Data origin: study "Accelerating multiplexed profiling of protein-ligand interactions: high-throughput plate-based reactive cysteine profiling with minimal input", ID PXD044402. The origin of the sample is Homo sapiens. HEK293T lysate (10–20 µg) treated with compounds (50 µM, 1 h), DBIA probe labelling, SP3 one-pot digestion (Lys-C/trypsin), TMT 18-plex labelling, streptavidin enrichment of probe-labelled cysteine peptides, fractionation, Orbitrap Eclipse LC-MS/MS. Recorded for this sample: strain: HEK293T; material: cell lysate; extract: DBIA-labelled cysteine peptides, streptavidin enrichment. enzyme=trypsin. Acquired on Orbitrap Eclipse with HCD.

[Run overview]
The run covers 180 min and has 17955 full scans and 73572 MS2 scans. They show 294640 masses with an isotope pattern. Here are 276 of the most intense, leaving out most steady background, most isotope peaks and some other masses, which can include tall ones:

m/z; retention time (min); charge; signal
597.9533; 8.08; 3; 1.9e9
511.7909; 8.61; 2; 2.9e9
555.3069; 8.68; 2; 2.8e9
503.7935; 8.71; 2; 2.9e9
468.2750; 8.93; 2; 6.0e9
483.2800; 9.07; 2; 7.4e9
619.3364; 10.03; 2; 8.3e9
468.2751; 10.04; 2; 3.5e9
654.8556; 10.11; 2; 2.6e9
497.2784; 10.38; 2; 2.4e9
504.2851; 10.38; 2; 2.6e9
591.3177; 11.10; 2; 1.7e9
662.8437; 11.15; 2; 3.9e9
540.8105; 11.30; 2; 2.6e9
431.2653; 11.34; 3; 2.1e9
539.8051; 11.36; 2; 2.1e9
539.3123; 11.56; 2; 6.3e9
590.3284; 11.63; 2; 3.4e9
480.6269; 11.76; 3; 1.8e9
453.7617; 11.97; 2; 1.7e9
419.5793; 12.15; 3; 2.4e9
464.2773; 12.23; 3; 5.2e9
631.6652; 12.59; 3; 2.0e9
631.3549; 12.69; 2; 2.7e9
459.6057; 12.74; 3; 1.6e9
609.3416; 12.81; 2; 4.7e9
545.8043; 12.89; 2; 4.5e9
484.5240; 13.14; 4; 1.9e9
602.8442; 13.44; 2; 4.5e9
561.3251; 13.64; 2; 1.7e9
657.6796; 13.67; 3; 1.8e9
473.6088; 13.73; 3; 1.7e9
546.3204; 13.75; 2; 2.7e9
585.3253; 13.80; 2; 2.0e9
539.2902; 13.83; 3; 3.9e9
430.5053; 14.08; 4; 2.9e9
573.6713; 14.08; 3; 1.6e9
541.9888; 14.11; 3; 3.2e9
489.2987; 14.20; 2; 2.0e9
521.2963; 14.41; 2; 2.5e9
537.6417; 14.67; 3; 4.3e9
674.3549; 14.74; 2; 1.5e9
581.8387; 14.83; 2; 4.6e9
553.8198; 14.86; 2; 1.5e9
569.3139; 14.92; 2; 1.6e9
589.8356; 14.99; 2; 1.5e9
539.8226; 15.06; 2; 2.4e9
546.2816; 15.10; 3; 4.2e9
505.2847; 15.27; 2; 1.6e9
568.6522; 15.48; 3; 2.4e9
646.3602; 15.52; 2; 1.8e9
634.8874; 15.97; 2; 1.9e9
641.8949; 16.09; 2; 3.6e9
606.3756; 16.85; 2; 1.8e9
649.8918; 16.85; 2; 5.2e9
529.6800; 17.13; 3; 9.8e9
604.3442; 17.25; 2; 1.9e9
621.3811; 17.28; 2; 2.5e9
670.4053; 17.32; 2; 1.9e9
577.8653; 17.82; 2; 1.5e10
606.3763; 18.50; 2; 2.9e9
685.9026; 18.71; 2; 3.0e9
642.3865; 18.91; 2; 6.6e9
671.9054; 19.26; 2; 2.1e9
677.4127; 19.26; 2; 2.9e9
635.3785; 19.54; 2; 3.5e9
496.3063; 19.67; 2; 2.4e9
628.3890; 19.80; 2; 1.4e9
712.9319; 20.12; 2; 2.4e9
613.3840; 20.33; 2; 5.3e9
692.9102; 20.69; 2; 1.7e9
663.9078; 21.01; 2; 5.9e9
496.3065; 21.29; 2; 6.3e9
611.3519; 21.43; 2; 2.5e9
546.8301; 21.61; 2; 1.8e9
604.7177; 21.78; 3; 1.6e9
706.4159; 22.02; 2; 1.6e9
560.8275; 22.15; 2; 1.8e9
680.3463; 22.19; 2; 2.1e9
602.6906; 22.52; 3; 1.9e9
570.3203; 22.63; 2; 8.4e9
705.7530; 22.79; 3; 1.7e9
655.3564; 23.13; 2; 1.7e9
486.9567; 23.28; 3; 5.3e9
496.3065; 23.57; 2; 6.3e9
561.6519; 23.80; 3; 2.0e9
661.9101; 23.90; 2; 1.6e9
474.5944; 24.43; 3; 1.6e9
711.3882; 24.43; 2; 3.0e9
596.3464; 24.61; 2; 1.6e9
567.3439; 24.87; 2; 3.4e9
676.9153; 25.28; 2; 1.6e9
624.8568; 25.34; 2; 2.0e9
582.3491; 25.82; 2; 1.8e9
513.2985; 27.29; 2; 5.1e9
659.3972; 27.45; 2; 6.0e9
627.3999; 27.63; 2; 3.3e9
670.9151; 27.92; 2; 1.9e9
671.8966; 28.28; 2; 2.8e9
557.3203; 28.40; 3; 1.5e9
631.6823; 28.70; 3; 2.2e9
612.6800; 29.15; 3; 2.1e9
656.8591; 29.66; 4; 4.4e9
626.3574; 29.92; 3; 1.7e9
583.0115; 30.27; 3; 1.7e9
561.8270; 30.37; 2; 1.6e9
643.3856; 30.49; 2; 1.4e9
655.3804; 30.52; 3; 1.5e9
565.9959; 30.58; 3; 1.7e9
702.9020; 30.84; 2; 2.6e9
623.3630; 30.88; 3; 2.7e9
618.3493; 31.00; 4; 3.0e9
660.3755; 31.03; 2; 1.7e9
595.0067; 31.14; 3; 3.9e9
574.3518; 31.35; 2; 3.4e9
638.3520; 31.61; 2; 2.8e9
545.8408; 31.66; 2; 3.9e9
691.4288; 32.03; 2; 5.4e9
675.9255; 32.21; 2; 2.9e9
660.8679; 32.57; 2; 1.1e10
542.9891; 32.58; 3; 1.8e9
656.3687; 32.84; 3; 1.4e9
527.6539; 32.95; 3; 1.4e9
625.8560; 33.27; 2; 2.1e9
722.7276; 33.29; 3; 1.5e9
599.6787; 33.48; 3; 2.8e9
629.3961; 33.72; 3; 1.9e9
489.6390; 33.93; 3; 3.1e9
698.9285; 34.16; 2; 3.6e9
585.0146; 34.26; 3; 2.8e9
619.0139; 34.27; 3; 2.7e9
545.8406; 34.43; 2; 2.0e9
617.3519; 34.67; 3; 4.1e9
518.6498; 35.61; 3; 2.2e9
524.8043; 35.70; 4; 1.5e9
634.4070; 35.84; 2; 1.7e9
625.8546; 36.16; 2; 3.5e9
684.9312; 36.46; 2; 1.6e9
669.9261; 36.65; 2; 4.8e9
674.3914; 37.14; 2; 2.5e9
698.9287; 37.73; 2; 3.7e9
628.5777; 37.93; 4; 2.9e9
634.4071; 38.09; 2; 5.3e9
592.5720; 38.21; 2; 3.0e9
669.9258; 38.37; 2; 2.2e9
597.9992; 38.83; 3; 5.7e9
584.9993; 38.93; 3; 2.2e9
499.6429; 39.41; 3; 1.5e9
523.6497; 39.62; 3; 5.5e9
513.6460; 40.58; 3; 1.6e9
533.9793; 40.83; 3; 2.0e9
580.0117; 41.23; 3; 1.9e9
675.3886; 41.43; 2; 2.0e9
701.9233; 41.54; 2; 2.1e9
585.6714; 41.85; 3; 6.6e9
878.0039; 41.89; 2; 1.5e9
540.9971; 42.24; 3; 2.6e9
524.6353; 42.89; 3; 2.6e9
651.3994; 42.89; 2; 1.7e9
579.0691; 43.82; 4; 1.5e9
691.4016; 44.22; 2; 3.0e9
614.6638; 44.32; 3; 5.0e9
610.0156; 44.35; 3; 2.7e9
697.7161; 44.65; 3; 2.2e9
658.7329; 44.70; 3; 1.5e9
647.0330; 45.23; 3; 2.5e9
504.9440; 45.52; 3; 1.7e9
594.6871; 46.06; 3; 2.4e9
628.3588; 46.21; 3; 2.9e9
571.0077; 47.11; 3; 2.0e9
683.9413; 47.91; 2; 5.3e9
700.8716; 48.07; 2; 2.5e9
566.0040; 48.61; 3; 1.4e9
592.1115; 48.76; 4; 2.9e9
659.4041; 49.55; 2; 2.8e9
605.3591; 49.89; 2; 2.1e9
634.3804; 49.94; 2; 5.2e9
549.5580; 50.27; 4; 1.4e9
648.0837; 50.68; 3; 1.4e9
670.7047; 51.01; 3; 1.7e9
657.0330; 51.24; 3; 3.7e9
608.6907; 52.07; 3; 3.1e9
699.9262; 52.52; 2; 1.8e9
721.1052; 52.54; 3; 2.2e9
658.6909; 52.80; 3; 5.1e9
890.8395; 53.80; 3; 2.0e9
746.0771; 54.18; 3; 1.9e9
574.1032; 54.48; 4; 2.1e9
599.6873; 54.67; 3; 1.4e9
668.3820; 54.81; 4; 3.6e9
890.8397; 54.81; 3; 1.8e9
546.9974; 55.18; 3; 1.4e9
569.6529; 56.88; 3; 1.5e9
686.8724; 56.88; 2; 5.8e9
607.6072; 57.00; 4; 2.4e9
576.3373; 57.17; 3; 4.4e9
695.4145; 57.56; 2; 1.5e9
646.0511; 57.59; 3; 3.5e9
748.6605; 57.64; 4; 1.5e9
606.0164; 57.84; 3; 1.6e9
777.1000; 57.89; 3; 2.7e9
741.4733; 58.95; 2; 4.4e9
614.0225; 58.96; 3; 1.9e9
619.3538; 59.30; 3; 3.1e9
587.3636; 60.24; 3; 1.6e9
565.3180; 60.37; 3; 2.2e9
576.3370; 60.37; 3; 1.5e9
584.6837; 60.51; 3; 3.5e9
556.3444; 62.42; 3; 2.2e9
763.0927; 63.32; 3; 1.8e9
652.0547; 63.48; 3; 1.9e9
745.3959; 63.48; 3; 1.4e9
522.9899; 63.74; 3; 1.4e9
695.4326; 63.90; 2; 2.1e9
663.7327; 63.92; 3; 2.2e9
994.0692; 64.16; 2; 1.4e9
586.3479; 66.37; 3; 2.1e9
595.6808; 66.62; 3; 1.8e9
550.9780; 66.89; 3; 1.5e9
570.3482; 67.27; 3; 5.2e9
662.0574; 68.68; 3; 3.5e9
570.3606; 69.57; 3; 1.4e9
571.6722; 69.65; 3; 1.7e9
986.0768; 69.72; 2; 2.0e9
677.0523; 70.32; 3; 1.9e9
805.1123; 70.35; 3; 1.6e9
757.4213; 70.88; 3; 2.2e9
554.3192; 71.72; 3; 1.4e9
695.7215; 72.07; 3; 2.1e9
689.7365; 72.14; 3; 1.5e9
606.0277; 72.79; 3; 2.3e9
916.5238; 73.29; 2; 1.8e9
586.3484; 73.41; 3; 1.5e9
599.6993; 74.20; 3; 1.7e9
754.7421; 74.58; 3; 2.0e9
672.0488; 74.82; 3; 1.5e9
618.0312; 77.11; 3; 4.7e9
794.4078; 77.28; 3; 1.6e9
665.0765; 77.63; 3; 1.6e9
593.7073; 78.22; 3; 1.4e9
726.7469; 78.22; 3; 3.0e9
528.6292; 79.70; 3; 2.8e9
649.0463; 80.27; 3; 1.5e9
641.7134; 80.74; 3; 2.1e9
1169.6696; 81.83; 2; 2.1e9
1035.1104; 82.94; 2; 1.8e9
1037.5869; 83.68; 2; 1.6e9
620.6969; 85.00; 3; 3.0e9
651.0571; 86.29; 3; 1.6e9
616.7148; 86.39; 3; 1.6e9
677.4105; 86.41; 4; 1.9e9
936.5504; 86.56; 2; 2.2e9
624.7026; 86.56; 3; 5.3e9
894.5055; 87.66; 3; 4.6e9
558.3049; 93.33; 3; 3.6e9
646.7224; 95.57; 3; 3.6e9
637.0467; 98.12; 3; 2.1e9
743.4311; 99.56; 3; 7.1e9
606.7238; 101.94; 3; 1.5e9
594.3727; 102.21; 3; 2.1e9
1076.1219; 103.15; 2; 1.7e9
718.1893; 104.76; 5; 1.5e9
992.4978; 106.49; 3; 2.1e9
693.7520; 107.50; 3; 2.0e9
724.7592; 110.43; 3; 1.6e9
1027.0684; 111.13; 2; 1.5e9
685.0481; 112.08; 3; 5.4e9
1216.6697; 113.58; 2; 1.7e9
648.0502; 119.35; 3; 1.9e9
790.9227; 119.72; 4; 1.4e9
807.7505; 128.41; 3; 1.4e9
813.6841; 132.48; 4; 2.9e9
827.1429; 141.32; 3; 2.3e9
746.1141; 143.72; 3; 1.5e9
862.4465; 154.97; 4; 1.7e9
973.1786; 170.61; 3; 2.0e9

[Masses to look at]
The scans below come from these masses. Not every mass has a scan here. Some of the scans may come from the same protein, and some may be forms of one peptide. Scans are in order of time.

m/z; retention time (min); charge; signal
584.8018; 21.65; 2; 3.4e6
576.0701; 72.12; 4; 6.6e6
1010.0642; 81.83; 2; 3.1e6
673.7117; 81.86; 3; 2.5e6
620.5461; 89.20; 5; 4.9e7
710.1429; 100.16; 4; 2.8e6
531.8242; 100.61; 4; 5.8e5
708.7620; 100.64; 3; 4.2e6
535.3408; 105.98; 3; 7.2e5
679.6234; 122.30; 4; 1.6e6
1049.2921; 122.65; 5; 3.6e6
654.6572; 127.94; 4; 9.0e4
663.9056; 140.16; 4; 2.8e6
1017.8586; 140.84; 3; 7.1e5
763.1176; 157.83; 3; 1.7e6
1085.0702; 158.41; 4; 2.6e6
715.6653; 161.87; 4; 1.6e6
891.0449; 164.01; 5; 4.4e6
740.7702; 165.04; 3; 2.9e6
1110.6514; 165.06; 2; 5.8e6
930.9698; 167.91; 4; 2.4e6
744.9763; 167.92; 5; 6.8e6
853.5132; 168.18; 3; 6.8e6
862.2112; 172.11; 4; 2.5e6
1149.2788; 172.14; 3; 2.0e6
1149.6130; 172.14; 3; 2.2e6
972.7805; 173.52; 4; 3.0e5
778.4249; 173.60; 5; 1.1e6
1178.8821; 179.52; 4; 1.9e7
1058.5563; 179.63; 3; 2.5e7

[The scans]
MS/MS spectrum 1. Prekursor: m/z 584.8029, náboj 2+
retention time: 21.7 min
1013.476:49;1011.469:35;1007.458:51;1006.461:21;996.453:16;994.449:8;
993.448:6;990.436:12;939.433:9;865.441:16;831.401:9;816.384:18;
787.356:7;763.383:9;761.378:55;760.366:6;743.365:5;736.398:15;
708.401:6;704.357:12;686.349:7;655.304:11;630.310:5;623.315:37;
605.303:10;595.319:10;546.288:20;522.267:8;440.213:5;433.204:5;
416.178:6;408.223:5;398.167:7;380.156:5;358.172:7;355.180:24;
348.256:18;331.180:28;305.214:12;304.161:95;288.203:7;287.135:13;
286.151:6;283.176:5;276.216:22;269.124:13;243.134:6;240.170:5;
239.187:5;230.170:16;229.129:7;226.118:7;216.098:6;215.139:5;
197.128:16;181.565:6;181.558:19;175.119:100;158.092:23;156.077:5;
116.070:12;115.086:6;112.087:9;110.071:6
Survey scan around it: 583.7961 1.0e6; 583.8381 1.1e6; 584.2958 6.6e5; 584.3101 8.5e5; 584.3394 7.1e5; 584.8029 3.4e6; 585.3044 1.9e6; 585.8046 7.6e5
Annotated peaks: y1 (175.12); y2 (304.16); y3 (433.20); y4 (546.29); y6 (704.36); y7 (761.38); b1 (408.22); b3 (522.27); b4 (623.32); b5 (736.40); b6 (865.44); y1-NH3 (158.09); y2-H2O (286.15); y2-NH3 (287.14); y3-NH3 (416.18); y5-NH3 (630.31); y6-H2O (686.35); y7-H2O (743.37); b4-H2O (605.30); a4 (595.32); a5 (708.40); int. TL-H2O (197.13); int. TL (215.14); int. GGT (216.10); int. LE (243.13); immonium R-NH3 (112.09); intact tag (305.21)
Matches:
  (+304.21)-CGGTLEER (prob. 99%)
Source protein: Splicing factor 3A subunit 3 (SF3A3, Q12874)

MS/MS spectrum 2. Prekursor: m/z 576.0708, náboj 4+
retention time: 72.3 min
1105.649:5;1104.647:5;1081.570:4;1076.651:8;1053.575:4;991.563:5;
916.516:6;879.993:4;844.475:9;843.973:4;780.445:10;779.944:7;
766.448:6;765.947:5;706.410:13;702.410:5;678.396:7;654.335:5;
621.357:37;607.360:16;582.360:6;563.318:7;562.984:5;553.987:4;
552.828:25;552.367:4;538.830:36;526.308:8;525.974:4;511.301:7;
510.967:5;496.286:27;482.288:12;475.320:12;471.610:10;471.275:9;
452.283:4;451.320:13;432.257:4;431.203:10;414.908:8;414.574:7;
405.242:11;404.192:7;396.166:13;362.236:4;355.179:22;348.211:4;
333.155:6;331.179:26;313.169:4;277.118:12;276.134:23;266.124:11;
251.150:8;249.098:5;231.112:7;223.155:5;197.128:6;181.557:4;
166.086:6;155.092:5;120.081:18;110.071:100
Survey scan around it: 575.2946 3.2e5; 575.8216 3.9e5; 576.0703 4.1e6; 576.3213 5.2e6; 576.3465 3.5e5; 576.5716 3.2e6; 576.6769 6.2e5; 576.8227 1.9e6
Annotated peaks: y1 (166.09); y3 (431.20); b1 (452.28); b3²⁺ (348.21); b5²⁺ (432.26); b6 (991.56); b6²⁺ (496.29); b7 (1104.65); b7²⁺ (552.83); b8²⁺ (621.36); b8³⁺ (414.57); b10²⁺ (706.41); b10³⁺ (471.28); b11²⁺ (779.94); b12²⁺ (843.97); b12³⁺ (562.98); y2-H2O (276.13); y2-NH3 (277.12); b3-NH3 (678.40); a7 (1076.65); int. LH-CO (223.16); int. LH (251.15); int. HQ (266.12); int. GFQ (333.16); int. GFQA (404.19); immonium H (110.07); immonium F (120.08); b8³⁺+i (414.91); b10³⁺+i (471.61); b12³⁺+i (563.32); b11²⁺+i (780.45); b7+i (1105.65)
Matches:
  (+304.21)-FSRPAQLHIGFQALHQF (prob. 99%)
Source protein: Ubiquitin-like modifier-activating enzyme 1 (UBA1, P22314)

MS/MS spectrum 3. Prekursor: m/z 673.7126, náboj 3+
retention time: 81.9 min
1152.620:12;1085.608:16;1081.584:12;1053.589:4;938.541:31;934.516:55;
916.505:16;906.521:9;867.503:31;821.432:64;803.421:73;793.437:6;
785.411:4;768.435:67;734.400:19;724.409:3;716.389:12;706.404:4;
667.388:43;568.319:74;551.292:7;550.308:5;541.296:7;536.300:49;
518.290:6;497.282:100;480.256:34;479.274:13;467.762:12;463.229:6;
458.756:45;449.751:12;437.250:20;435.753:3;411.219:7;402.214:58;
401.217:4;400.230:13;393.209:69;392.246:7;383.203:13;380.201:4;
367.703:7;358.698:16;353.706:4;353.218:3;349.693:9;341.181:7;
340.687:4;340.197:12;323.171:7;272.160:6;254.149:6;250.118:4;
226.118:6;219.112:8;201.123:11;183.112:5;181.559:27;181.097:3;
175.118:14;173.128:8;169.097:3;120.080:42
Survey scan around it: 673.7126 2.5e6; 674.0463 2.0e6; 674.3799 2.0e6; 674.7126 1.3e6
Annotated peaks: y1 (175.12); y4 (400.23); y5 (497.28); y6 (568.32); y7 (667.39); y8 (768.44); y9 (867.50); y10 (938.54); y11 (1085.61); b1 (392.25); b2 (479.27); b3 (536.30); b5 (734.40); b6 (821.43); b7 (934.52); b8 (1081.58); b9 (1152.62); y4-NH3 (383.20); y5-NH3 (480.26); y6-NH3 (551.29); b3-H2O (518.29); b5-H2O (716.39); b6-H2O (803.42); b7-H2O (916.51); a5 (706.40); a6 (793.44); a7 (906.52); a8 (1053.59); int. AP (169.10); int. SL-CO (173.13); int. SL-H2O (183.11); int. SL (201.12); int. FA (219.11); int. PGA (226.12); int. AVT-H2O (254.15); int. AVT (272.16); int. APPG (323.17); immonium F (120.08)
Matches:
  (+304.21)-SSGPTSLFAVTVAPPGAR (prob. 99%)
Source protein: Heterogeneous nuclear ribonucleoprotein U (HNRNPU, Q00839)

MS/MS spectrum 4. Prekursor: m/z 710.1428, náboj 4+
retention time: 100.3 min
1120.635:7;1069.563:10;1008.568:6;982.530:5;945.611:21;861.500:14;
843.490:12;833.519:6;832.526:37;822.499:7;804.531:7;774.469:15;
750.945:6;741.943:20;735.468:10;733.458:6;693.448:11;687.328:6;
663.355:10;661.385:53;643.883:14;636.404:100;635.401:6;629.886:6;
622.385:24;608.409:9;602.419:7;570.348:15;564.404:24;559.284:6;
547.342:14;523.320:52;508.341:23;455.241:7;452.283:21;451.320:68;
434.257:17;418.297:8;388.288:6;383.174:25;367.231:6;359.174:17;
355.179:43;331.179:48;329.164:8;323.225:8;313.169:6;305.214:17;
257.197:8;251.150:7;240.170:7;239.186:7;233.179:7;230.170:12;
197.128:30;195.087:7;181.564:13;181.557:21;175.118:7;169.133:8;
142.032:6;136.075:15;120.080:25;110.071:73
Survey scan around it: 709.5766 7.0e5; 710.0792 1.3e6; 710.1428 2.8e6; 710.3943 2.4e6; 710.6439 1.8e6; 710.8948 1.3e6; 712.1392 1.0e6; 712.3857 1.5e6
Annotated peaks: y1 (451.32); y2 (508.34); y3 (622.39); y4 (735.47); y5 (822.50); y6 (982.53); y7 (1069.56); b1 (452.28); b2 (523.32); b3 (636.40); b4 (733.46); b5 (832.53); b6 (945.61); b8²⁺ (570.35); b9²⁺ (643.88); b11²⁺ (750.95); b11-H2O²⁺ (741.94); a3 (608.41); a5 (804.53); int. PV-CO (169.13); int. HG (195.09); int. PV (197.13); int. LH (251.15); int. LHGF (455.24); immonium H (110.07); immonium F (120.08); intact tag (305.21)
Matches:
  (+304.21)-FALPVLHGFITMHSC(+57.02)SINGK(+304.21) (prob. 99%)
Source protein: Phosphatidylinositol-3-phosphatase SAC1 (SACM1L, Q9NTJ5)

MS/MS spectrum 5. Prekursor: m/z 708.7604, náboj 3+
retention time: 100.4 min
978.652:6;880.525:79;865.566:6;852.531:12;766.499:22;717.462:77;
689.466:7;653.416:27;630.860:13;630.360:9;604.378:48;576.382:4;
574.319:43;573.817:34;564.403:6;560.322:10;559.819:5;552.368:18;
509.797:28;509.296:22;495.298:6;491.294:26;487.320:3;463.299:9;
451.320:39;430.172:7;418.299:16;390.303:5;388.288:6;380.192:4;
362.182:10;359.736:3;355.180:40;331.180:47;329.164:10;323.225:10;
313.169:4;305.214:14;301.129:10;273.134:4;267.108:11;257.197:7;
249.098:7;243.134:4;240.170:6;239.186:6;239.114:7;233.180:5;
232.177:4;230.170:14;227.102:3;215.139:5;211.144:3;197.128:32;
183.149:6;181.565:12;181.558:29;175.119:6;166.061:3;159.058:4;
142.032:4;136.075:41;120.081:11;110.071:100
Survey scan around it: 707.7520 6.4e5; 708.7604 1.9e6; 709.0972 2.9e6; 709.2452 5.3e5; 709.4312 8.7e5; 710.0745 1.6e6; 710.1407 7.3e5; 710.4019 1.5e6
Annotated peaks: y1 (451.32); y2 (552.37); y3 (653.42); y4 (766.50); y5 (865.57); y6 (978.65); b1 (491.29); b2 (604.38); b3 (717.46); b4 (880.53); b5²⁺ (509.30); b6²⁺ (573.82); b7²⁺ (630.36); a1 (463.30); a2 (576.38); a3 (689.47); a4 (852.53); int. LT-H2O (197.13); int. LT (215.14); int. HE-CO (239.11); int. EL (243.13); int. HE-H2O (249.10); int. HE (267.11); int. YH-CO (273.13); int. YH (301.13); int. HEL-H2O (362.18); int. HEL (380.19); int. YHE (430.17); immonium H (110.07); immonium Y (136.08); intact tag (305.21); b5²⁺+i (509.80); b6²⁺+i (574.32); b7²⁺+i (630.86)
Matches:
  (+304.21)-WLLYHELVLTTK(+304.21) (prob. 99%)
Source protein: Pre-mRNA-splicing factor ATP-dependent RNA helicase DHX16 (DHX16, O60231)

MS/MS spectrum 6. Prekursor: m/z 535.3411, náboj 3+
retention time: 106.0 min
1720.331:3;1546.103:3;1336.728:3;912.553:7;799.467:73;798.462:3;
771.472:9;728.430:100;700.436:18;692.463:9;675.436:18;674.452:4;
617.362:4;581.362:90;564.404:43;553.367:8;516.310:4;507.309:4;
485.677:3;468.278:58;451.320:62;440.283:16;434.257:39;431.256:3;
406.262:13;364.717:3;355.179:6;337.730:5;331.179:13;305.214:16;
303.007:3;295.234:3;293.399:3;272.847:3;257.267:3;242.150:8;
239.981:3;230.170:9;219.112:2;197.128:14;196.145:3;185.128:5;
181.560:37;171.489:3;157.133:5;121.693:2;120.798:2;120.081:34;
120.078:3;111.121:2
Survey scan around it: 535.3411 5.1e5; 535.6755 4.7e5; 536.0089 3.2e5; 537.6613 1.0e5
Annotated peaks: y1 (451.32); y2 (564.40); y3 (692.46); b1 (468.28); b2 (581.36); b3 (728.43); b4 (799.47); b5 (912.55); y3-H2O (674.45); y3-NH3 (675.44); a1 (440.28); a2 (553.37); a3 (700.44); a4 (771.47); int. AL-CO (157.13); int. AL (185.13); int. FA (219.11); int. LQ (242.15); immonium F (120.08); intact tag (305.21)
Matches:
  (+304.21)-YLFALQLK(+304.21) (prob. 99%)
Source protein: FERM, ARHGEF and pleckstrin domain-containing protein 2 (FARP2, O94887)

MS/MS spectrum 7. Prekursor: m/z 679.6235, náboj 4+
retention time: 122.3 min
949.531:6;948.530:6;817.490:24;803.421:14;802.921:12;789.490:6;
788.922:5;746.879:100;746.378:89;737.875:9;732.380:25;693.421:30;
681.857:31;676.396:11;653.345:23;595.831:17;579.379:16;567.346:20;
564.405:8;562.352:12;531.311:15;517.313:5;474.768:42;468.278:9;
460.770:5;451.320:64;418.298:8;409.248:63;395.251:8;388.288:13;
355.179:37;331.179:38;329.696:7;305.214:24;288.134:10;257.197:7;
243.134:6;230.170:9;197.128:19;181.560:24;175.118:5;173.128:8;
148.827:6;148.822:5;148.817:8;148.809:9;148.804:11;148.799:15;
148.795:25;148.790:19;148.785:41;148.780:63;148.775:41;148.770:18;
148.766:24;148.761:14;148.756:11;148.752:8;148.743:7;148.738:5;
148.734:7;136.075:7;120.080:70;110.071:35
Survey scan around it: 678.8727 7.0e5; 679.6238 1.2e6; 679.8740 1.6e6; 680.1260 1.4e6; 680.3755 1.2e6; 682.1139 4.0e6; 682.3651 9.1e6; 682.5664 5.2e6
Annotated peaks: y1 (451.32); y2 (579.38); y3 (693.42); b1 (468.28); b2 (567.35); b4 (817.49); b4²⁺ (409.25); b5 (948.53); b5²⁺ (474.77); b6²⁺ (531.31); b7²⁺ (595.83); b8²⁺ (653.35); b9²⁺ (681.86); b10²⁺ (746.38); b11²⁺ (802.92); y2-NH3 (562.35); y3-NH3 (676.40); a4 (789.49); int. IE (243.13); immonium H (110.07); immonium F (120.08); immonium Y (136.08); intact tag (305.21); b10²⁺+i (746.88); b11²⁺+i (803.42); b5+i (949.53)
Matches:
  (+304.21)-YVLHMIEDGEIFASINQK(+304.21) (prob. 99%)
Source protein: COP9 signalosome complex subunit 3 (COPS3, Q9UNS2)

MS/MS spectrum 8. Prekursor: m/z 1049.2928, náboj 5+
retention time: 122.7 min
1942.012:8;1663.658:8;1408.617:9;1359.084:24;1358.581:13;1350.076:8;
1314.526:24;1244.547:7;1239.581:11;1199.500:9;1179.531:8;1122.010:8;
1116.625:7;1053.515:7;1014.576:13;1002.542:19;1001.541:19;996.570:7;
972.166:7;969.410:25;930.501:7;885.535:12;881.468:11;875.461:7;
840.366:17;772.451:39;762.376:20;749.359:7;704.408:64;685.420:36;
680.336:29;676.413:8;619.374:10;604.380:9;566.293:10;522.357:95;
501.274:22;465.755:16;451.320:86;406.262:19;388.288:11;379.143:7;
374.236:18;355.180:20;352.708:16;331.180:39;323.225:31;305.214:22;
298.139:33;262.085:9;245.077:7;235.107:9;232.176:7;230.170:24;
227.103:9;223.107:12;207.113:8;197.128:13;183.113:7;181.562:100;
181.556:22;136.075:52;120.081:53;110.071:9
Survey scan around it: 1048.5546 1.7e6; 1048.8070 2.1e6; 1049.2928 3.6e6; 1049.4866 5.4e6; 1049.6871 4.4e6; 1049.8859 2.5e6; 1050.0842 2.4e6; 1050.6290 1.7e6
Annotated peaks: y1 (451.32); y2 (522.36); y3 (685.42); y4 (772.45); y5 (885.54); y6 (1014.58); b1 (406.26); b2 (566.29); b3 (680.34); b4 (840.37); b5 (969.41); b7 (1199.50); b8 (1314.53); b11 (1663.66); b13²⁺ (1122.01); b14²⁺ (1179.53); b17²⁺ (1358.58); y6-H2O (996.57); b17-NH3²⁺ (1350.08); int. YA-CO (207.11); int. YA (235.11); int. ED (245.08); int. TC(+57.02) (262.09); int. C(+57.02)FA (379.14); int. GEK(+304.21) (619.37); immonium F (120.08); immonium Y (136.08); intact tag (305.21); b17²⁺+i (1359.08)
Matches:
  (+304.21)-TC(+57.02)NC(+57.02)ETEDYGEK(+304.21)FDENDVITC(+57.02)FANFESDEVELSYAK(+304.21) via the M+1 peak (prob. 70%)
  (+304.21)-TC(+57.02)NC(+57.02)ETEDYGEK(+304.21)FDEN(+0.98)DVITC(+57.02)FANFESDEVELSYAK(+304.21) (prob. 10%)
  (+304.21)-TC(+57.02)NC(+57.02)ETEDYGEK(+304.21)FDENDVITC(+57.02)FAN(+0.98)FESDEVELSYAK(+304.21) (prob. 5%)
A deamidated peptide is hard to tell from a heavier isotope of the unmodified one.
Source protein: Heterogeneous nuclear ribonucleoprotein U (HNRNPU, Q00839)

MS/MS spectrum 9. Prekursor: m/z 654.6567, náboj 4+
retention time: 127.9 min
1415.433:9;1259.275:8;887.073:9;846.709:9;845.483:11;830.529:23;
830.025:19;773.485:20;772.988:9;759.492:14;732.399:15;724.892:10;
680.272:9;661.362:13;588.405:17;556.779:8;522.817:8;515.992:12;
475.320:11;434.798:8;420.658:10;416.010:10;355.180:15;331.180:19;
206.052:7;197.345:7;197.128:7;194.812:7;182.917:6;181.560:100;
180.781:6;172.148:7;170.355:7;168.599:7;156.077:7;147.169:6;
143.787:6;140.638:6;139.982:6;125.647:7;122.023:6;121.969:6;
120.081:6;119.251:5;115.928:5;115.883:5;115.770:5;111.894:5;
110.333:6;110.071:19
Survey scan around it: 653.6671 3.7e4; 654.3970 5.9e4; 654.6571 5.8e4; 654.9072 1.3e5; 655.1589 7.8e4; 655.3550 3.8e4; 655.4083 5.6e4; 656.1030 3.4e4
Annotated peaks: y7 (661.36); y8 (732.40); y9 (845.48); b2 (475.32); b3 (588.41); b12²⁺ (772.99); immonium H (110.07)
Matches:
  (+304.21)-VALHALTRPPALLLLAAASSGLR (prob. 90%)
Source protein: Probable N-acetyltransferase 14 (NAT14, Q8WUY8)

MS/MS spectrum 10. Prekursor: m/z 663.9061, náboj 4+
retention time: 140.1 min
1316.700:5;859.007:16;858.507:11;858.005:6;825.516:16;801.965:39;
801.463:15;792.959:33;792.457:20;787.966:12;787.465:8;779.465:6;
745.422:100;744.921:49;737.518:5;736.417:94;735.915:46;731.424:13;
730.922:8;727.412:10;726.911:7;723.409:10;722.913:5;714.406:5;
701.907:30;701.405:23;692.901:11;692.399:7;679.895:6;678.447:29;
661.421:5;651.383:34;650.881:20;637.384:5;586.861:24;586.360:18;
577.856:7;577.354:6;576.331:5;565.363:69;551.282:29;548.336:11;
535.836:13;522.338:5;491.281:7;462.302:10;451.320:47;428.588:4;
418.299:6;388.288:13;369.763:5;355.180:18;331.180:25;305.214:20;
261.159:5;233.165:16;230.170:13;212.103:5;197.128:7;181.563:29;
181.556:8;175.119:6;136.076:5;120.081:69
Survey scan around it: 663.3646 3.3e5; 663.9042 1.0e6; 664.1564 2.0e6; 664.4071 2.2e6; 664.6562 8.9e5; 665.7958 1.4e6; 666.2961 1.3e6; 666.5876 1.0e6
Annotated peaks: y1 (451.32); y2 (565.36); y3 (678.45); y4 (825.52); b1 (737.52); b2²⁺ (462.30); b3²⁺ (535.84); b4²⁺ (586.36); b5²⁺ (650.88); b6²⁺ (701.41); b7²⁺ (744.92); b8²⁺ (801.46); b9²⁺ (858.01); y2-NH3 (548.34); y3-NH3 (661.42); b4-H2O²⁺ (577.35); b6-H2O²⁺ (692.40); b7-H2O²⁺ (735.92); b8-H2O²⁺ (792.46); int. LF-CO (233.17); int. LF (261.16); immonium F (120.08); intact tag (305.21); b4-H2O²⁺+i (577.86); b4²⁺+i (586.86); b6-H2O²⁺+i (692.90); b6²⁺+i (701.91); b8-H2O²⁺+i (792.96); b9²⁺+i (858.51); b9²⁺+2i (859.01)
Matches:
  (+304.21)-K(+304.21)WFTETSIILFLNK(+304.21) (prob. 99%)
Source protein: Guanine nucleotide-binding protein G(i) subunit alpha-3 (GNAI3, P08754)

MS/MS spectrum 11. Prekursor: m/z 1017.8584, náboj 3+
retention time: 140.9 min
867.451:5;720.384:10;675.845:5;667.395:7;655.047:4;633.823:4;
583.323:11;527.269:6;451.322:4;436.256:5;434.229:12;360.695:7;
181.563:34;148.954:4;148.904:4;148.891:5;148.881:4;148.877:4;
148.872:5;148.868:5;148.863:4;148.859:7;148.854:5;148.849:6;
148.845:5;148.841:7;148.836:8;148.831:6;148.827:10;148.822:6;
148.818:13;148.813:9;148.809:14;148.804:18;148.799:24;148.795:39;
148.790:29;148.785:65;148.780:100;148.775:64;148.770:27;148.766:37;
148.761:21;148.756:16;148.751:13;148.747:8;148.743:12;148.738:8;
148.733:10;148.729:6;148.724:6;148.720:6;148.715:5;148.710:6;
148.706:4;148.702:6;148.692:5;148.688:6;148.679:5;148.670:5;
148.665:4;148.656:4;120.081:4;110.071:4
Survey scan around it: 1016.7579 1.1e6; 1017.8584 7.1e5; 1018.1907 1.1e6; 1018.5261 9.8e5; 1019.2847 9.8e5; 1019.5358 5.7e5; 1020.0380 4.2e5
Annotated peaks: y1 (451.32); y3 (667.40); b1 (436.26); b2 (583.32); b3 (720.38); b3²⁺ (360.70); b4 (867.45); b4²⁺ (434.23); b5²⁺ (527.27); b7²⁺ (633.82); immonium H (110.07); immonium F (120.08)
Matches:
  (+304.21)-MFHFWVNTFFIPGPEETSEK(+304.21) (prob. 90%)
Source protein: Phosphatidylinositol 3,4,5-trisphosphate 3-phosphatase and dual-specificity protein phosphatase PTEN (PTEN, P60484)

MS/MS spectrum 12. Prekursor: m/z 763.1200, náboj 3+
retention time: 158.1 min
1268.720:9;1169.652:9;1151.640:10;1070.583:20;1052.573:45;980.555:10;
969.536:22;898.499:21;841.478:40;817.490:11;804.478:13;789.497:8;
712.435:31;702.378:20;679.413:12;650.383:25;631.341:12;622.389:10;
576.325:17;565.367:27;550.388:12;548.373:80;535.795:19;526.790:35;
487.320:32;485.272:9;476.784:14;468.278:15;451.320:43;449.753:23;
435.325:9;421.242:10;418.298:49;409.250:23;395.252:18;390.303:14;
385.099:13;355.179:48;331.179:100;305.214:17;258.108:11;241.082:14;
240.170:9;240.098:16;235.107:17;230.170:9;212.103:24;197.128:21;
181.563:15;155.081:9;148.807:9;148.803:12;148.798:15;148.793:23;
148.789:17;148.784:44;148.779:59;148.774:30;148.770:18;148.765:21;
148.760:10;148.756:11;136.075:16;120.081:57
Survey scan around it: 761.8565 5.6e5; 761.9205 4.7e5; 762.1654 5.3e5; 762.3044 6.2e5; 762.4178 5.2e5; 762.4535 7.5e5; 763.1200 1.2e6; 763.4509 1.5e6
Annotated peaks: y1 (451.32); y2 (548.37); y3 (679.41); b1 (418.30); b2 (565.37); b3 (712.44); b4 (841.48); b5 (898.50); b6 (969.54); b7 (1070.58); b8 (1169.65); b9 (1268.72); b7-H2O (1052.57); b8-H2O (1151.64); a1 (390.30); int. EGA-H2O (240.10); int. EGA (258.11); immonium F (120.08); intact tag (305.21)
Matches:
  (+304.21)-LFFEGATVVILNMPK(+304.21) (prob. 99%)
Source protein: Protein AAR2 homolog (AAR2, Q9Y312)

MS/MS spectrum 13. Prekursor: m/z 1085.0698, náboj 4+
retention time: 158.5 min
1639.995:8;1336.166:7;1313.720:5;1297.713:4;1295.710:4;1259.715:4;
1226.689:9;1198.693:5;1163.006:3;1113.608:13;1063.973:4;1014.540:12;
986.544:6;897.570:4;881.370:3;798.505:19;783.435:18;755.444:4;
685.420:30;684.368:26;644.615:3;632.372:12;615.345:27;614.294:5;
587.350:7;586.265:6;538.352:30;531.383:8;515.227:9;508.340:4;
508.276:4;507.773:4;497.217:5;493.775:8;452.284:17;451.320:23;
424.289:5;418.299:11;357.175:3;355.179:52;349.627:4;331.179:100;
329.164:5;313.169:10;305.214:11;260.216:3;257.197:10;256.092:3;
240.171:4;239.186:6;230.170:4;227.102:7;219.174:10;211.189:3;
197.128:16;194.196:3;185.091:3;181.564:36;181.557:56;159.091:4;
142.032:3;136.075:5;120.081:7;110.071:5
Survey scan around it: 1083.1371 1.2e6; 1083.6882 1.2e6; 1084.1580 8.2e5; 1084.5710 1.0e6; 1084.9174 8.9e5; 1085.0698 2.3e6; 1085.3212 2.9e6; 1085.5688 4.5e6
Annotated peaks: none made
Matches: unassigned

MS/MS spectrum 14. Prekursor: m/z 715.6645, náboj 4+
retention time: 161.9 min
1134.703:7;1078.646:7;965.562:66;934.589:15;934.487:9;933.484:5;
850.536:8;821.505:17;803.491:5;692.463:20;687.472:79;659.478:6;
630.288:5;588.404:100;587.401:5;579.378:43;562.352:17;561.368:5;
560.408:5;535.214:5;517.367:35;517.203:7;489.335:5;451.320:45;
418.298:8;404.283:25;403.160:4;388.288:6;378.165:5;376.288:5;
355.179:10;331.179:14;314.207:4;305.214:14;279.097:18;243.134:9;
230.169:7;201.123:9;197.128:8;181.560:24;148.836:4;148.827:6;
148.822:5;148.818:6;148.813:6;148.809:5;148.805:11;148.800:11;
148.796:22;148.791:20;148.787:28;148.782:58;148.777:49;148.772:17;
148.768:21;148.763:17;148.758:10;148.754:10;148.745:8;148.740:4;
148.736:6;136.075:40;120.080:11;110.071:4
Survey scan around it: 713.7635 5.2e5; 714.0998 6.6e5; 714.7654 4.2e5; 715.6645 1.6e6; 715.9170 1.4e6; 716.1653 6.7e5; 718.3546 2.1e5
Annotated peaks: y1 (451.32); y2 (579.38); y3 (692.46); y4 (821.51); y5 (934.59); y7 (1134.70); b1 (404.28); b2 (517.37); b3 (588.40); b4 (687.47); b5 (850.54); b6 (965.56); b7 (1078.65); y2-H2O (561.37); y2-NH3 (562.35); y4-H2O (803.49); a1 (376.29); a3 (560.41); a4 (659.48); int. IS (201.12); int. LE (243.13); int. YD (279.10); int. ISI (314.21); int. VYD (378.17); immonium F (120.08); immonium Y (136.08); intact tag (305.21)
Matches:
  (+304.21)-VIAVYDLGGGTFDISILEIQK(+304.21) (prob. 99%)
Source protein: Stress-70 protein, mitochondrial (HSPA9, P38646)

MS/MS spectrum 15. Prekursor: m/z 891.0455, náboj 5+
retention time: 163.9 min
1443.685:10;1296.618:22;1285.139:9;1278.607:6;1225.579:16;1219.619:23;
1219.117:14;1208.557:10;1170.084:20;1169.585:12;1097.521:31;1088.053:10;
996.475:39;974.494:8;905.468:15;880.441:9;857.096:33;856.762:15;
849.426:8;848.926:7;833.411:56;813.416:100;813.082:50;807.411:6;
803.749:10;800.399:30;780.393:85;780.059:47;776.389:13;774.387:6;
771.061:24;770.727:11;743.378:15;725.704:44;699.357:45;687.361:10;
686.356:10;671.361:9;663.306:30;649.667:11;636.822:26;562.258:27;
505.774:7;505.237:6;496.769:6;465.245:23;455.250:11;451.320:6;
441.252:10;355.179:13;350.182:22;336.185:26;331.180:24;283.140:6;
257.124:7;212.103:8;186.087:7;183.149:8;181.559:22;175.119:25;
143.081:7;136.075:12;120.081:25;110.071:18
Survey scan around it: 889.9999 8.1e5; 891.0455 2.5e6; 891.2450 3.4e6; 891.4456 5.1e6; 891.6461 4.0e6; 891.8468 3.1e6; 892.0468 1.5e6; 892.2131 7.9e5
Annotated peaks: y1 (175.12); y4 (505.24); y5 (562.26); y6 (663.31); y7 (776.39); y8 (833.41); y9 (996.48); y10 (1097.52); y11 (1225.58); y12 (1296.62); y13 (1443.69); b1 (465.25); b3 (699.36); b3²⁺ (350.18); b5²⁺ (455.25); b6²⁺ (505.77); b8²⁺ (636.82); b9²⁺ (686.36); b10²⁺ (743.38); b11²⁺ (800.40); b12²⁺ (848.93); b13²⁺ (905.47); b14³⁺ (649.67); b15³⁺ (687.36); b16²⁺ (1088.05); b16³⁺ (725.70); b17²⁺ (1169.59); b17³⁺ (780.06); b18²⁺ (1219.12); b18³⁺ (813.08); b19³⁺ (856.76); b20³⁺ (880.44); y11-NH3 (1208.56); y12-H2O (1278.61); b6-H2O²⁺ (496.77); a3 (671.36); int. AA (143.08); int. AN (186.09); int. NP (212.10); int. AAN (257.12); immonium H (110.07); immonium F (120.08); immonium Y (136.08); b17³⁺+i (780.39); b18³⁺+i (813.42); b12²⁺+i (849.43); b19³⁺+i (857.10); b17²⁺+i (1170.08); b18²⁺+i (1219.62)
Matches:
  (+304.21)-C(+57.02)PHPLTFDVNNPLHLDYVMAAANLFAQTYGLTGSQDR (prob. 99%)
Source protein: Ubiquitin-like modifier-activating enzyme 1 (UBA1, P22314)

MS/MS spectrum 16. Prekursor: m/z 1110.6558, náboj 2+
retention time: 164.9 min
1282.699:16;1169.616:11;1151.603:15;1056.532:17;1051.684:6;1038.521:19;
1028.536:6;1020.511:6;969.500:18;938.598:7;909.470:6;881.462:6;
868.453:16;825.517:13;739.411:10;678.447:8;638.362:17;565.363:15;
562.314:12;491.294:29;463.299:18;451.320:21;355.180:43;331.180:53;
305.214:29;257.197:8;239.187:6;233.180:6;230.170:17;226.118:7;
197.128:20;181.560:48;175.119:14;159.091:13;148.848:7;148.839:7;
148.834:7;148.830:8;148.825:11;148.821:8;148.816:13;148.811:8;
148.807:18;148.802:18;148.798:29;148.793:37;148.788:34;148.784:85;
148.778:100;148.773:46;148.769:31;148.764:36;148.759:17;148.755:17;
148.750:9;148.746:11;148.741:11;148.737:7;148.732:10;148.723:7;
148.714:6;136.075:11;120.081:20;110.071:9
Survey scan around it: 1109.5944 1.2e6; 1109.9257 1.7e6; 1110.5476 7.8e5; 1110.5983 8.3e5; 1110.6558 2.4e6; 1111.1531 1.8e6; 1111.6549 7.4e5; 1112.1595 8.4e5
Against scan 10, this peptide measures about 432.30 Da lighter. The peaks in common include that scan's y1, y2, y3 and y4.
Annotated peaks: y1 (451.32); y2 (565.36); y3 (678.45); y4 (825.52); y5 (938.60); y6 (1051.68); b1 (491.29); b2 (638.36); b3 (739.41); b4 (868.45); b5 (969.50); b6 (1056.53); b7 (1169.62); b8 (1282.70); b6-H2O (1038.52); b7-H2O (1151.60); a1 (463.30); a6 (1028.54); immonium F (120.08); immonium W (159.09); intact tag (305.21)
Matches:
  (+304.21)-WFTETSIILFLNK(+304.21) (prob. 99%)
Source protein: Guanine nucleotide-binding protein G(i) subunit alpha-3 (GNAI3, P08754)

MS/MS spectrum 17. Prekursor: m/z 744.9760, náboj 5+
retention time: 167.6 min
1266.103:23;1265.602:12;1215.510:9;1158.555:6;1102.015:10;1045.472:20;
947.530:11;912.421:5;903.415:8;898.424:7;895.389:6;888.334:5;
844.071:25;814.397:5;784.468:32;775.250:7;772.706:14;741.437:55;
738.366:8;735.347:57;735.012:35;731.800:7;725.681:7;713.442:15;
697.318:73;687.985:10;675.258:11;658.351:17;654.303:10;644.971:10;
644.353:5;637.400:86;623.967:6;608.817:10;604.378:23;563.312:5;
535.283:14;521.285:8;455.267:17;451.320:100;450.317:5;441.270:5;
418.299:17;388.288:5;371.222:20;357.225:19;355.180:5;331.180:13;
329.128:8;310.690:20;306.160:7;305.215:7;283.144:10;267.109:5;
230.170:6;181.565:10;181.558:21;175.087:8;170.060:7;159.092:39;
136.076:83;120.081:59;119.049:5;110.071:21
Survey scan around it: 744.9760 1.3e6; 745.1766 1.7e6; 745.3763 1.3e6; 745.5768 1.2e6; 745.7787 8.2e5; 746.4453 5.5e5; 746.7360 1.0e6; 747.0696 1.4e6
Annotated peaks: y1 (451.32); y2 (637.40); y3 (784.47); y4 (947.53); b1 (418.30); b2 (604.38); b3 (741.44); b3²⁺ (371.22); b5²⁺ (455.27); b6²⁺ (535.28); b7²⁺ (608.82); b8²⁺ (658.35); b9²⁺ (738.37); b12²⁺ (912.42); b13³⁺ (654.30); b14²⁺ (1045.47); b14³⁺ (697.32); b15²⁺ (1102.02); b15³⁺ (735.01); b16²⁺ (1158.56); b16³⁺ (772.71); b18²⁺ (1265.60); b18³⁺ (844.07); y2-NH3²⁺ (310.69); b12-H2O²⁺ (903.42); a3 (713.44); int. HE (267.11); int. PAC(+57.02) (329.13); int. LLVD (441.27); immonium H (110.07); immonium F (120.08); immonium Y (136.08); immonium W (159.09); intact tag (305.22); b15³⁺+i (735.35); b18²⁺+i (1266.10)
Matches:
  (+304.21)-LWHPAC(+57.02)FVC(+57.02)STC(+57.02)HELLVDMIYFWK(+304.21) (prob. 99%)
Source protein: Testin (TES, Q9UGI8)

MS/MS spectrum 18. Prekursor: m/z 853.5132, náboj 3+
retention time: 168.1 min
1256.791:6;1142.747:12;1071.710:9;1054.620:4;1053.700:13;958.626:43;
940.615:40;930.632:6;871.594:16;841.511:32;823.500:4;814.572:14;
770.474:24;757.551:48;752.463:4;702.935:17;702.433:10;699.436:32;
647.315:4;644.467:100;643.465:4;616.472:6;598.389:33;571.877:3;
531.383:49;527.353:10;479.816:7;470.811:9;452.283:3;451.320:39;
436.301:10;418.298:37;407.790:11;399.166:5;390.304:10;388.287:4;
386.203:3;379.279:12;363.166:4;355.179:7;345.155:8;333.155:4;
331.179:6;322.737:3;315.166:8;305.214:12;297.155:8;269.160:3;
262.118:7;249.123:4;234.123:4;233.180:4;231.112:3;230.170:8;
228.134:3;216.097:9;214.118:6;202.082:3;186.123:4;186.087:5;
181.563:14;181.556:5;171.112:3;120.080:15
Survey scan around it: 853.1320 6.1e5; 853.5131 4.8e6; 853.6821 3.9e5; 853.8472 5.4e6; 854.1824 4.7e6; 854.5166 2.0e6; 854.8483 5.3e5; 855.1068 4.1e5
Annotated peaks: y1 (451.32); y2 (598.39); y3 (699.44); y4 (770.47); y5 (841.51); y7 (1054.62); b1 (418.30); b2 (531.38); b3 (644.47); b4 (757.55); b5 (814.57); b6 (871.59); b7 (958.63); b8 (1071.71); b9 (1142.75); b10 (1256.79); y4-H2O (752.46); y5-H2O (823.50); b7-H2O (940.62); b8-H2O (1053.70); a1 (390.30); a3 (616.47); a7 (930.63); int. IG (171.11); int. AN (186.09); int. NV-CO (186.12); int. GGS (202.08); int. NV (214.12); int. TN (216.10); int. IGG (228.13); int. FT-H2O (231.11); int. NF-CO (234.12); int. FT (249.12); int. NF (262.12); int. TNV-H2O (297.16); int. TNV (315.17); int. ANF (333.16); int. NFT-H2O (345.16); int. NFT (363.17); int. SIAN (386.20); immonium F (120.08); intact tag (305.21)
Matches:
  (+304.21)-ILIIGGSIANFTNVAATFK(+304.21) (prob. 99%)
Source protein: ATP-citrate synthase (ACLY, P53396)

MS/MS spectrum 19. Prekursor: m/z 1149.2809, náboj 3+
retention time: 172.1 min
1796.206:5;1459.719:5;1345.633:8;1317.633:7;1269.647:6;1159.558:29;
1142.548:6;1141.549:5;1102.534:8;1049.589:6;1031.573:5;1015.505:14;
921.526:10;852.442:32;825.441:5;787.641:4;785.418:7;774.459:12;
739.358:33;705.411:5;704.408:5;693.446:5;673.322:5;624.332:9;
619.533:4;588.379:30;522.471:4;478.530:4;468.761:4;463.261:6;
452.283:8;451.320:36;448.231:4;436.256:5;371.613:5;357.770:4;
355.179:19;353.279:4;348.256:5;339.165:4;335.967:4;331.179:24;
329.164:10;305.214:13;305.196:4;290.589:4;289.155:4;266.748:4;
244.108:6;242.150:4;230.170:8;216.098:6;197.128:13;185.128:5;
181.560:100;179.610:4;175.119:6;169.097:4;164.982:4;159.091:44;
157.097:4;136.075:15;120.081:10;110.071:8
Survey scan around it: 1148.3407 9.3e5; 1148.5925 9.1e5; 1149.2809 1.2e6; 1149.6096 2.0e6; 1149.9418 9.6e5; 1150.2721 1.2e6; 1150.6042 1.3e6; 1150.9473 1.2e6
Annotated peaks: y1 (451.32); y2 (588.38); y3 (774.46); y4 (921.53); y5 (1049.59); b1 (452.28); b3 (624.33); b4 (739.36); b5 (852.44); b6 (1015.51); b7 (1102.53); b8 (1159.56); b9 (1345.63); b8-H2O (1141.55); int. LA (185.13); int. TN (216.10); int. LQ (242.15); int. GW (244.11); immonium H (110.07); immonium F (120.08); immonium Y (136.08); immonium W (159.09); intact tag (305.21); b8-H2O+i (1142.55)
Matches:
  (+304.21)-FGDDLYSGWLAAALGTNLQVQFWHK(+304.21) (prob. 99%)
Source protein: Deoxyribonuclease-2-alpha (DNASE2, O00115)

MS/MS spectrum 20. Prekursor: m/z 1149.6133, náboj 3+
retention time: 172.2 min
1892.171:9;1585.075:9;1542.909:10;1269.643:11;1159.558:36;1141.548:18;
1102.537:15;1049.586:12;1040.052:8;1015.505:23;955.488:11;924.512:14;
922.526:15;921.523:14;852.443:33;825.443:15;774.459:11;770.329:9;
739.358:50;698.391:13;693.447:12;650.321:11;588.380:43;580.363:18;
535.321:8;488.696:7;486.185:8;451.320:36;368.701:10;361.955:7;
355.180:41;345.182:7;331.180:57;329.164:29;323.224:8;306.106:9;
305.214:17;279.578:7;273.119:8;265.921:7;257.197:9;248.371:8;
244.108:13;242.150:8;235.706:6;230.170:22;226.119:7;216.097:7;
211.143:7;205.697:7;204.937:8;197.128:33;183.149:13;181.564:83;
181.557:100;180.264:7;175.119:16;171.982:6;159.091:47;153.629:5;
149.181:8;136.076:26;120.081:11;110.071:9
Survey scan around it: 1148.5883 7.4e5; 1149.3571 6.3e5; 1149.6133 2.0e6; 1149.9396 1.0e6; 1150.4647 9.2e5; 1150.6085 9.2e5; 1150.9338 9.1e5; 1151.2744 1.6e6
Annotated peaks: y1 (451.32); y2 (588.38); y3 (774.46); y4 (921.52); y5 (1049.59); b4 (739.36); b5 (852.44); b6 (1015.51); b7 (1102.54); b8 (1159.56); b8-H2O (1141.55); int. ALG (242.15); int. GTN (273.12); immonium H (110.07); immonium F (120.08); immonium Y (136.08); immonium W (159.09); intact tag (305.21); y4+i (922.53)
Matches:
  (+304.21)-FGDDLYSGWLAAALGTNLQVQFWHK(+304.21) via the M+1 peak (prob. 90%)
Source protein: Deoxyribonuclease-2-alpha (DNASE2, O00115)

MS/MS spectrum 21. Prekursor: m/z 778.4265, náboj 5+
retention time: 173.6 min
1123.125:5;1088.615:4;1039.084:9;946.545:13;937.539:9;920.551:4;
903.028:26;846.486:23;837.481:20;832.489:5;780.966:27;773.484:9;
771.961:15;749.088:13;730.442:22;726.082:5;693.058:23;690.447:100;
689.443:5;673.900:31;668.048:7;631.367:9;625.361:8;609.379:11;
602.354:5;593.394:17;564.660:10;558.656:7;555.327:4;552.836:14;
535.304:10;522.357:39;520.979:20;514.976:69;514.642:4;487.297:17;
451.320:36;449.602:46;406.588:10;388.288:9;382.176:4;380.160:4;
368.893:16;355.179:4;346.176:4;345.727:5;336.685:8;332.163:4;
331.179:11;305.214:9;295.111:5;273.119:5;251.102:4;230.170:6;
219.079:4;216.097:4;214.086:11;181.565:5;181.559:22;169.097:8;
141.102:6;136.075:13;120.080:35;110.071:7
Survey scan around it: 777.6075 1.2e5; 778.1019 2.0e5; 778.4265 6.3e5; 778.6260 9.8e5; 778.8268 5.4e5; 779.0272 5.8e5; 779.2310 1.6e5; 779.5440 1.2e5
Annotated peaks: y1 (451.32); y2 (522.36); y3 (593.39); y4 (690.45); y4²⁺ (345.73); y5 (837.48); b2 (535.30); b3²⁺ (336.69); b4²⁺ (552.84); b4³⁺ (368.89); b5²⁺ (609.38); b5³⁺ (406.59); b6²⁺ (673.90); b6³⁺ (449.60); b7²⁺ (730.44); b7³⁺ (487.30); b8²⁺ (780.97); b8³⁺ (520.98); b9²⁺ (846.49); b9³⁺ (564.66); b10²⁺ (903.03); b10³⁺ (602.35); b11²⁺ (946.55); b11³⁺ (631.37); b13²⁺ (1039.08); b13³⁺ (693.06); b14²⁺ (1088.62); b14³⁺ (726.08); y5-CH4SO (773.48); y6-CH4SO (920.55); b8-H2O²⁺ (771.96); b11-H2O²⁺ (937.54); b15-H2O²⁺ (1123.13); int. PA-CO (141.10); int. PA (169.10); int. SQ (216.10); int. SM (219.08); int. YS (251.10); int. SQG (273.12); int. FM(+15.99) (295.11); int. MLS (332.16); int. SFF (382.18); immonium H (110.07); immonium F (120.08); immonium Y (136.08); intact tag (305.21)
Matches:
  (+304.21)-TEHK(+304.21)LEITMLSQGVSMLYSFFM(+15.99)PAAK(+304.21) (prob. 95%)
Source protein: Ubiquitin-like modifier-activating enzyme 1 (UBA1, P22314)

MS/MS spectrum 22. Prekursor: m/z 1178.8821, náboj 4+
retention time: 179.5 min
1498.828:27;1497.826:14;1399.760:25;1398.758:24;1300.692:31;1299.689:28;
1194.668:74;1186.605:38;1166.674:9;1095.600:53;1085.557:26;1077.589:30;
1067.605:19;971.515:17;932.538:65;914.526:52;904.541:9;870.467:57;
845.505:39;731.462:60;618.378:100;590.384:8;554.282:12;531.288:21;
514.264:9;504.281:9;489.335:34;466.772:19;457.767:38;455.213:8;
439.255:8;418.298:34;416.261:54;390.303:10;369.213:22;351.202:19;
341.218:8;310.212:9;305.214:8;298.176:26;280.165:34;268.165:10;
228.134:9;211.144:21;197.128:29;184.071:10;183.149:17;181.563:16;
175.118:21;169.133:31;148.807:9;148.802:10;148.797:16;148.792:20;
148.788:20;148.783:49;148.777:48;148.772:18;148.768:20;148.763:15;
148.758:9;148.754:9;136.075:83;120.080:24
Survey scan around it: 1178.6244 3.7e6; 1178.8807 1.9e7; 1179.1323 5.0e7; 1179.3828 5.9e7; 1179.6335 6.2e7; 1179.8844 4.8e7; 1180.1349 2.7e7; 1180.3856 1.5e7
Annotated peaks: y1 (175.12); y3 (416.26); y4 (531.29); y7 (870.47); y8 (971.52); y9 (1085.56); y10 (1186.61); y11 (1299.69); y12 (1398.76); y13 (1497.83); b1 (418.30); b2 (489.34); b3 (618.38); b4 (731.46); b5 (845.51); b6 (932.54); b7 (1095.60); b8 (1194.67); y4-NH3 (514.26); b6-H2O (914.53); b7-H2O (1077.59); a1 (390.30); a3 (590.38); a6 (904.54); a7 (1067.61); a8 (1166.67); int. VP-CO (169.13); int. PL-CO (183.15); int. VP (197.13); int. PL (211.14); int. LN (228.13); int. GPL (268.17); int. PVT-H2O (280.17); int. PVT (298.18); int. PLV (310.21); int. PVTA (369.21); int. PLVE (439.26); int. PLED (455.21); int. PLVED (554.28); immonium F (120.08); immonium Y (136.08); intact tag (305.21); y11+i (1300.69); y12+i (1399.76)
Matches:
  (+304.21)-LAELNSYVPVTAYTGPLVEDFLSGFQVVVLTNTPLEDQLR (prob. 90%)
Source protein: Ubiquitin-like modifier-activating enzyme 1 (UBA1, P22314)

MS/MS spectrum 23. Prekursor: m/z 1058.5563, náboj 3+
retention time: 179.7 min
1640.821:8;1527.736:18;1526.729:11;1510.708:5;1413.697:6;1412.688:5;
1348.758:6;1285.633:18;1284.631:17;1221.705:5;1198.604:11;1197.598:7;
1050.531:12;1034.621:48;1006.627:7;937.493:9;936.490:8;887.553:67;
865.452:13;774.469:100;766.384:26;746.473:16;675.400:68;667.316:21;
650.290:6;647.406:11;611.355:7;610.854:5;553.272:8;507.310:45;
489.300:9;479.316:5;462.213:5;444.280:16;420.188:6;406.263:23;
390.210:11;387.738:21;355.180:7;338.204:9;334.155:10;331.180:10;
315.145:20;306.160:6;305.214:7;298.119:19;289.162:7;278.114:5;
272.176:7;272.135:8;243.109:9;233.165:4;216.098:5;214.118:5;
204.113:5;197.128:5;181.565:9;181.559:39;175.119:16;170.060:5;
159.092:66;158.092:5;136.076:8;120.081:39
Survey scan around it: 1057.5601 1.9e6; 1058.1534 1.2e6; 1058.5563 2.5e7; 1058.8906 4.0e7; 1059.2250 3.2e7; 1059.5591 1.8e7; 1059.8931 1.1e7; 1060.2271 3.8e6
Annotated peaks: y1 (175.12); y2 (289.16); y3 (390.21); y4 (553.27); y5 (667.32); y6 (766.38); y7 (865.45); y8 (936.49); y9 (1050.53); y10 (1197.60); y11 (1284.63); y12 (1412.69); y13 (1526.73); b1 (406.26); b2 (507.31); b4 (675.40); b5 (774.47); b6 (887.55); b7 (1034.62); b9 (1348.76); y1-NH3 (158.09); y2-NH3 (272.14); y5-NH3 (650.29); b2-H2O (489.30); a2 (479.32); a4 (647.41); a5 (746.47); a7 (1006.63); int. VN (214.12); int. QS (216.10); int. NQ (243.11); int. NY (278.11); int. FW-CO (306.16); int. WQ (315.15); int. FW (334.16); int. SFNA (420.19); int. FWQ (462.21); immonium F (120.08); immonium Y (136.08); immonium W (159.09); intact tag (305.21); y8+i (937.49); y11+i (1285.63); y12+i (1413.70); y13+i (1527.74)
Matches:
  (+304.21)-TTPAVLFWQWINQSFNAVVNYTNR (prob. 99%)
Source protein: Sideroflexin-1 (SFXN1, Q9H9B4)

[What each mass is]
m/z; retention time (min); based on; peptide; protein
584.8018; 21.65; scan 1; (+304.21)-CGGTLEER; SF3A3
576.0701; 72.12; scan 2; (+304.21)-FSRPAQLHIGFQALHQF; UBA1
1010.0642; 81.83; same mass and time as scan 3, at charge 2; (+304.21)-SSGPTSLFAVTVAPPGAR; HNRNPU
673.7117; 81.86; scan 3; (+304.21)-SSGPTSLFAVTVAPPGAR; HNRNPU
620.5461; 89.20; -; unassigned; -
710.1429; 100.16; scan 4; (+304.21)-FALPVLHGFITMHSC(+57.02)SINGK(+304.21); SACM1L
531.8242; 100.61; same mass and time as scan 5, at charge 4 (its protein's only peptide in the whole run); (+304.21)-WLLYHELVLTTK(+304.21); DHX16 (rests on one peptide)
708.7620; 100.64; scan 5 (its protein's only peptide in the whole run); (+304.21)-WLLYHELVLTTK(+304.21); DHX16 (rests on one peptide)
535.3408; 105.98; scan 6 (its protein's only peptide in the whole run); (+304.21)-YLFALQLK(+304.21); FARP2 (rests on one peptide)
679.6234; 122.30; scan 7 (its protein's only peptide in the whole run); (+304.21)-YVLHMIEDGEIFASINQK(+304.21); COPS3 (rests on one peptide)
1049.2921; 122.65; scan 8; (+304.21)-TC(+57.02)NC(+57.02)ETEDYGEK(+304.21)FDENDVITC(+57.02)FANFESDEVELSYAK(+304.21) via the M+1 peak (uncertain); HNRNPU
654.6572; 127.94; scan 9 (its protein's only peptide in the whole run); (+304.21)-VALHALTRPPALLLLAAASSGLR; NAT14 (rests on one peptide)
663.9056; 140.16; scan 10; (+304.21)-K(+304.21)WFTETSIILFLNK(+304.21); GNAI3
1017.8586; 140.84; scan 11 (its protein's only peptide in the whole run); (+304.21)-MFHFWVNTFFIPGPEETSEK(+304.21); PTEN (rests on one peptide)
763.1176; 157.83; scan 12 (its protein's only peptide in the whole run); (+304.21)-LFFEGATVVILNMPK(+304.21); AAR2 (rests on one peptide)
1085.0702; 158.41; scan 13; unassigned; -
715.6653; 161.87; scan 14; (+304.21)-VIAVYDLGGGTFDISILEIQK(+304.21); HSPA9
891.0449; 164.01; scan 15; (+304.21)-C(+57.02)PHPLTFDVNNPLHLDYVMAAANLFAQTYGLTGSQDR; UBA1
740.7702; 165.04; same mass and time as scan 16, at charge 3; (+304.21)-WFTETSIILFLNK(+304.21); GNAI3
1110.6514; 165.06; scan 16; (+304.21)-WFTETSIILFLNK(+304.21); GNAI3
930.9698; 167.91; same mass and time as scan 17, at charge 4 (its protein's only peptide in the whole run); (+304.21)-LWHPAC(+57.02)FVC(+57.02)STC(+57.02)HELLVDMIYFWK(+304.21); TES (rests on one peptide)
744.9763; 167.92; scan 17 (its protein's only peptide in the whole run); (+304.21)-LWHPAC(+57.02)FVC(+57.02)STC(+57.02)HELLVDMIYFWK(+304.21); TES (rests on one peptide)
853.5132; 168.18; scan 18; (+304.21)-ILIIGGSIANFTNVAATFK(+304.21); ACLY
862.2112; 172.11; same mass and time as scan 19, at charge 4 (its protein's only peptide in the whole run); (+304.21)-FGDDLYSGWLAAALGTNLQVQFWHK(+304.21); DNASE2 (rests on one peptide)
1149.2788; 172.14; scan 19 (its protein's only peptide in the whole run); (+304.21)-FGDDLYSGWLAAALGTNLQVQFWHK(+304.21); DNASE2 (rests on one peptide)
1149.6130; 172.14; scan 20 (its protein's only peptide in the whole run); (+304.21)-FGDDLYSGWLAAALGTNLQVQFWHK(+304.21) via the M+1 peak; DNASE2 (rests on one peptide)
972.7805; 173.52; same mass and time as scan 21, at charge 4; (+304.21)-TEHK(+304.21)LEITMLSQGVSMLYSFFM(+15.99)PAAK(+304.21); UBA1
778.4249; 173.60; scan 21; (+304.21)-TEHK(+304.21)LEITMLSQGVSMLYSFFM(+15.99)PAAK(+304.21); UBA1
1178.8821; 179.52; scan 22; (+304.21)-LAELNSYVPVTAYTGPLVEDFLSGFQVVVLTNTPLEDQLR; UBA1
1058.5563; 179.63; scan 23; (+304.21)-TTPAVLFWQWINQSFNAVVNYTNR; SFXN1

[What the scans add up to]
- Scans 2, 15, 21 and 22: 4 peptides of Ubiquitin-like modifier-activating enzyme 1 (UBA1, P22314). These scans cover residues 135-174, 323-339, 748-784 and 981-1006 of its 1058 residues.
- Scans 3 and 8: 2 peptides of Heterogeneous nuclear ribonucleoprotein U (HNRNPU, Q00839). These scans cover residues 187-204 and 388-423 of its 825 residues.
- Scans 10 and 16: 2 peptides of Guanine nucleotide-binding protein G(i) subunit alpha-3 (GNAI3, P08754). These scans cover residues 257-270 of its 354 residues.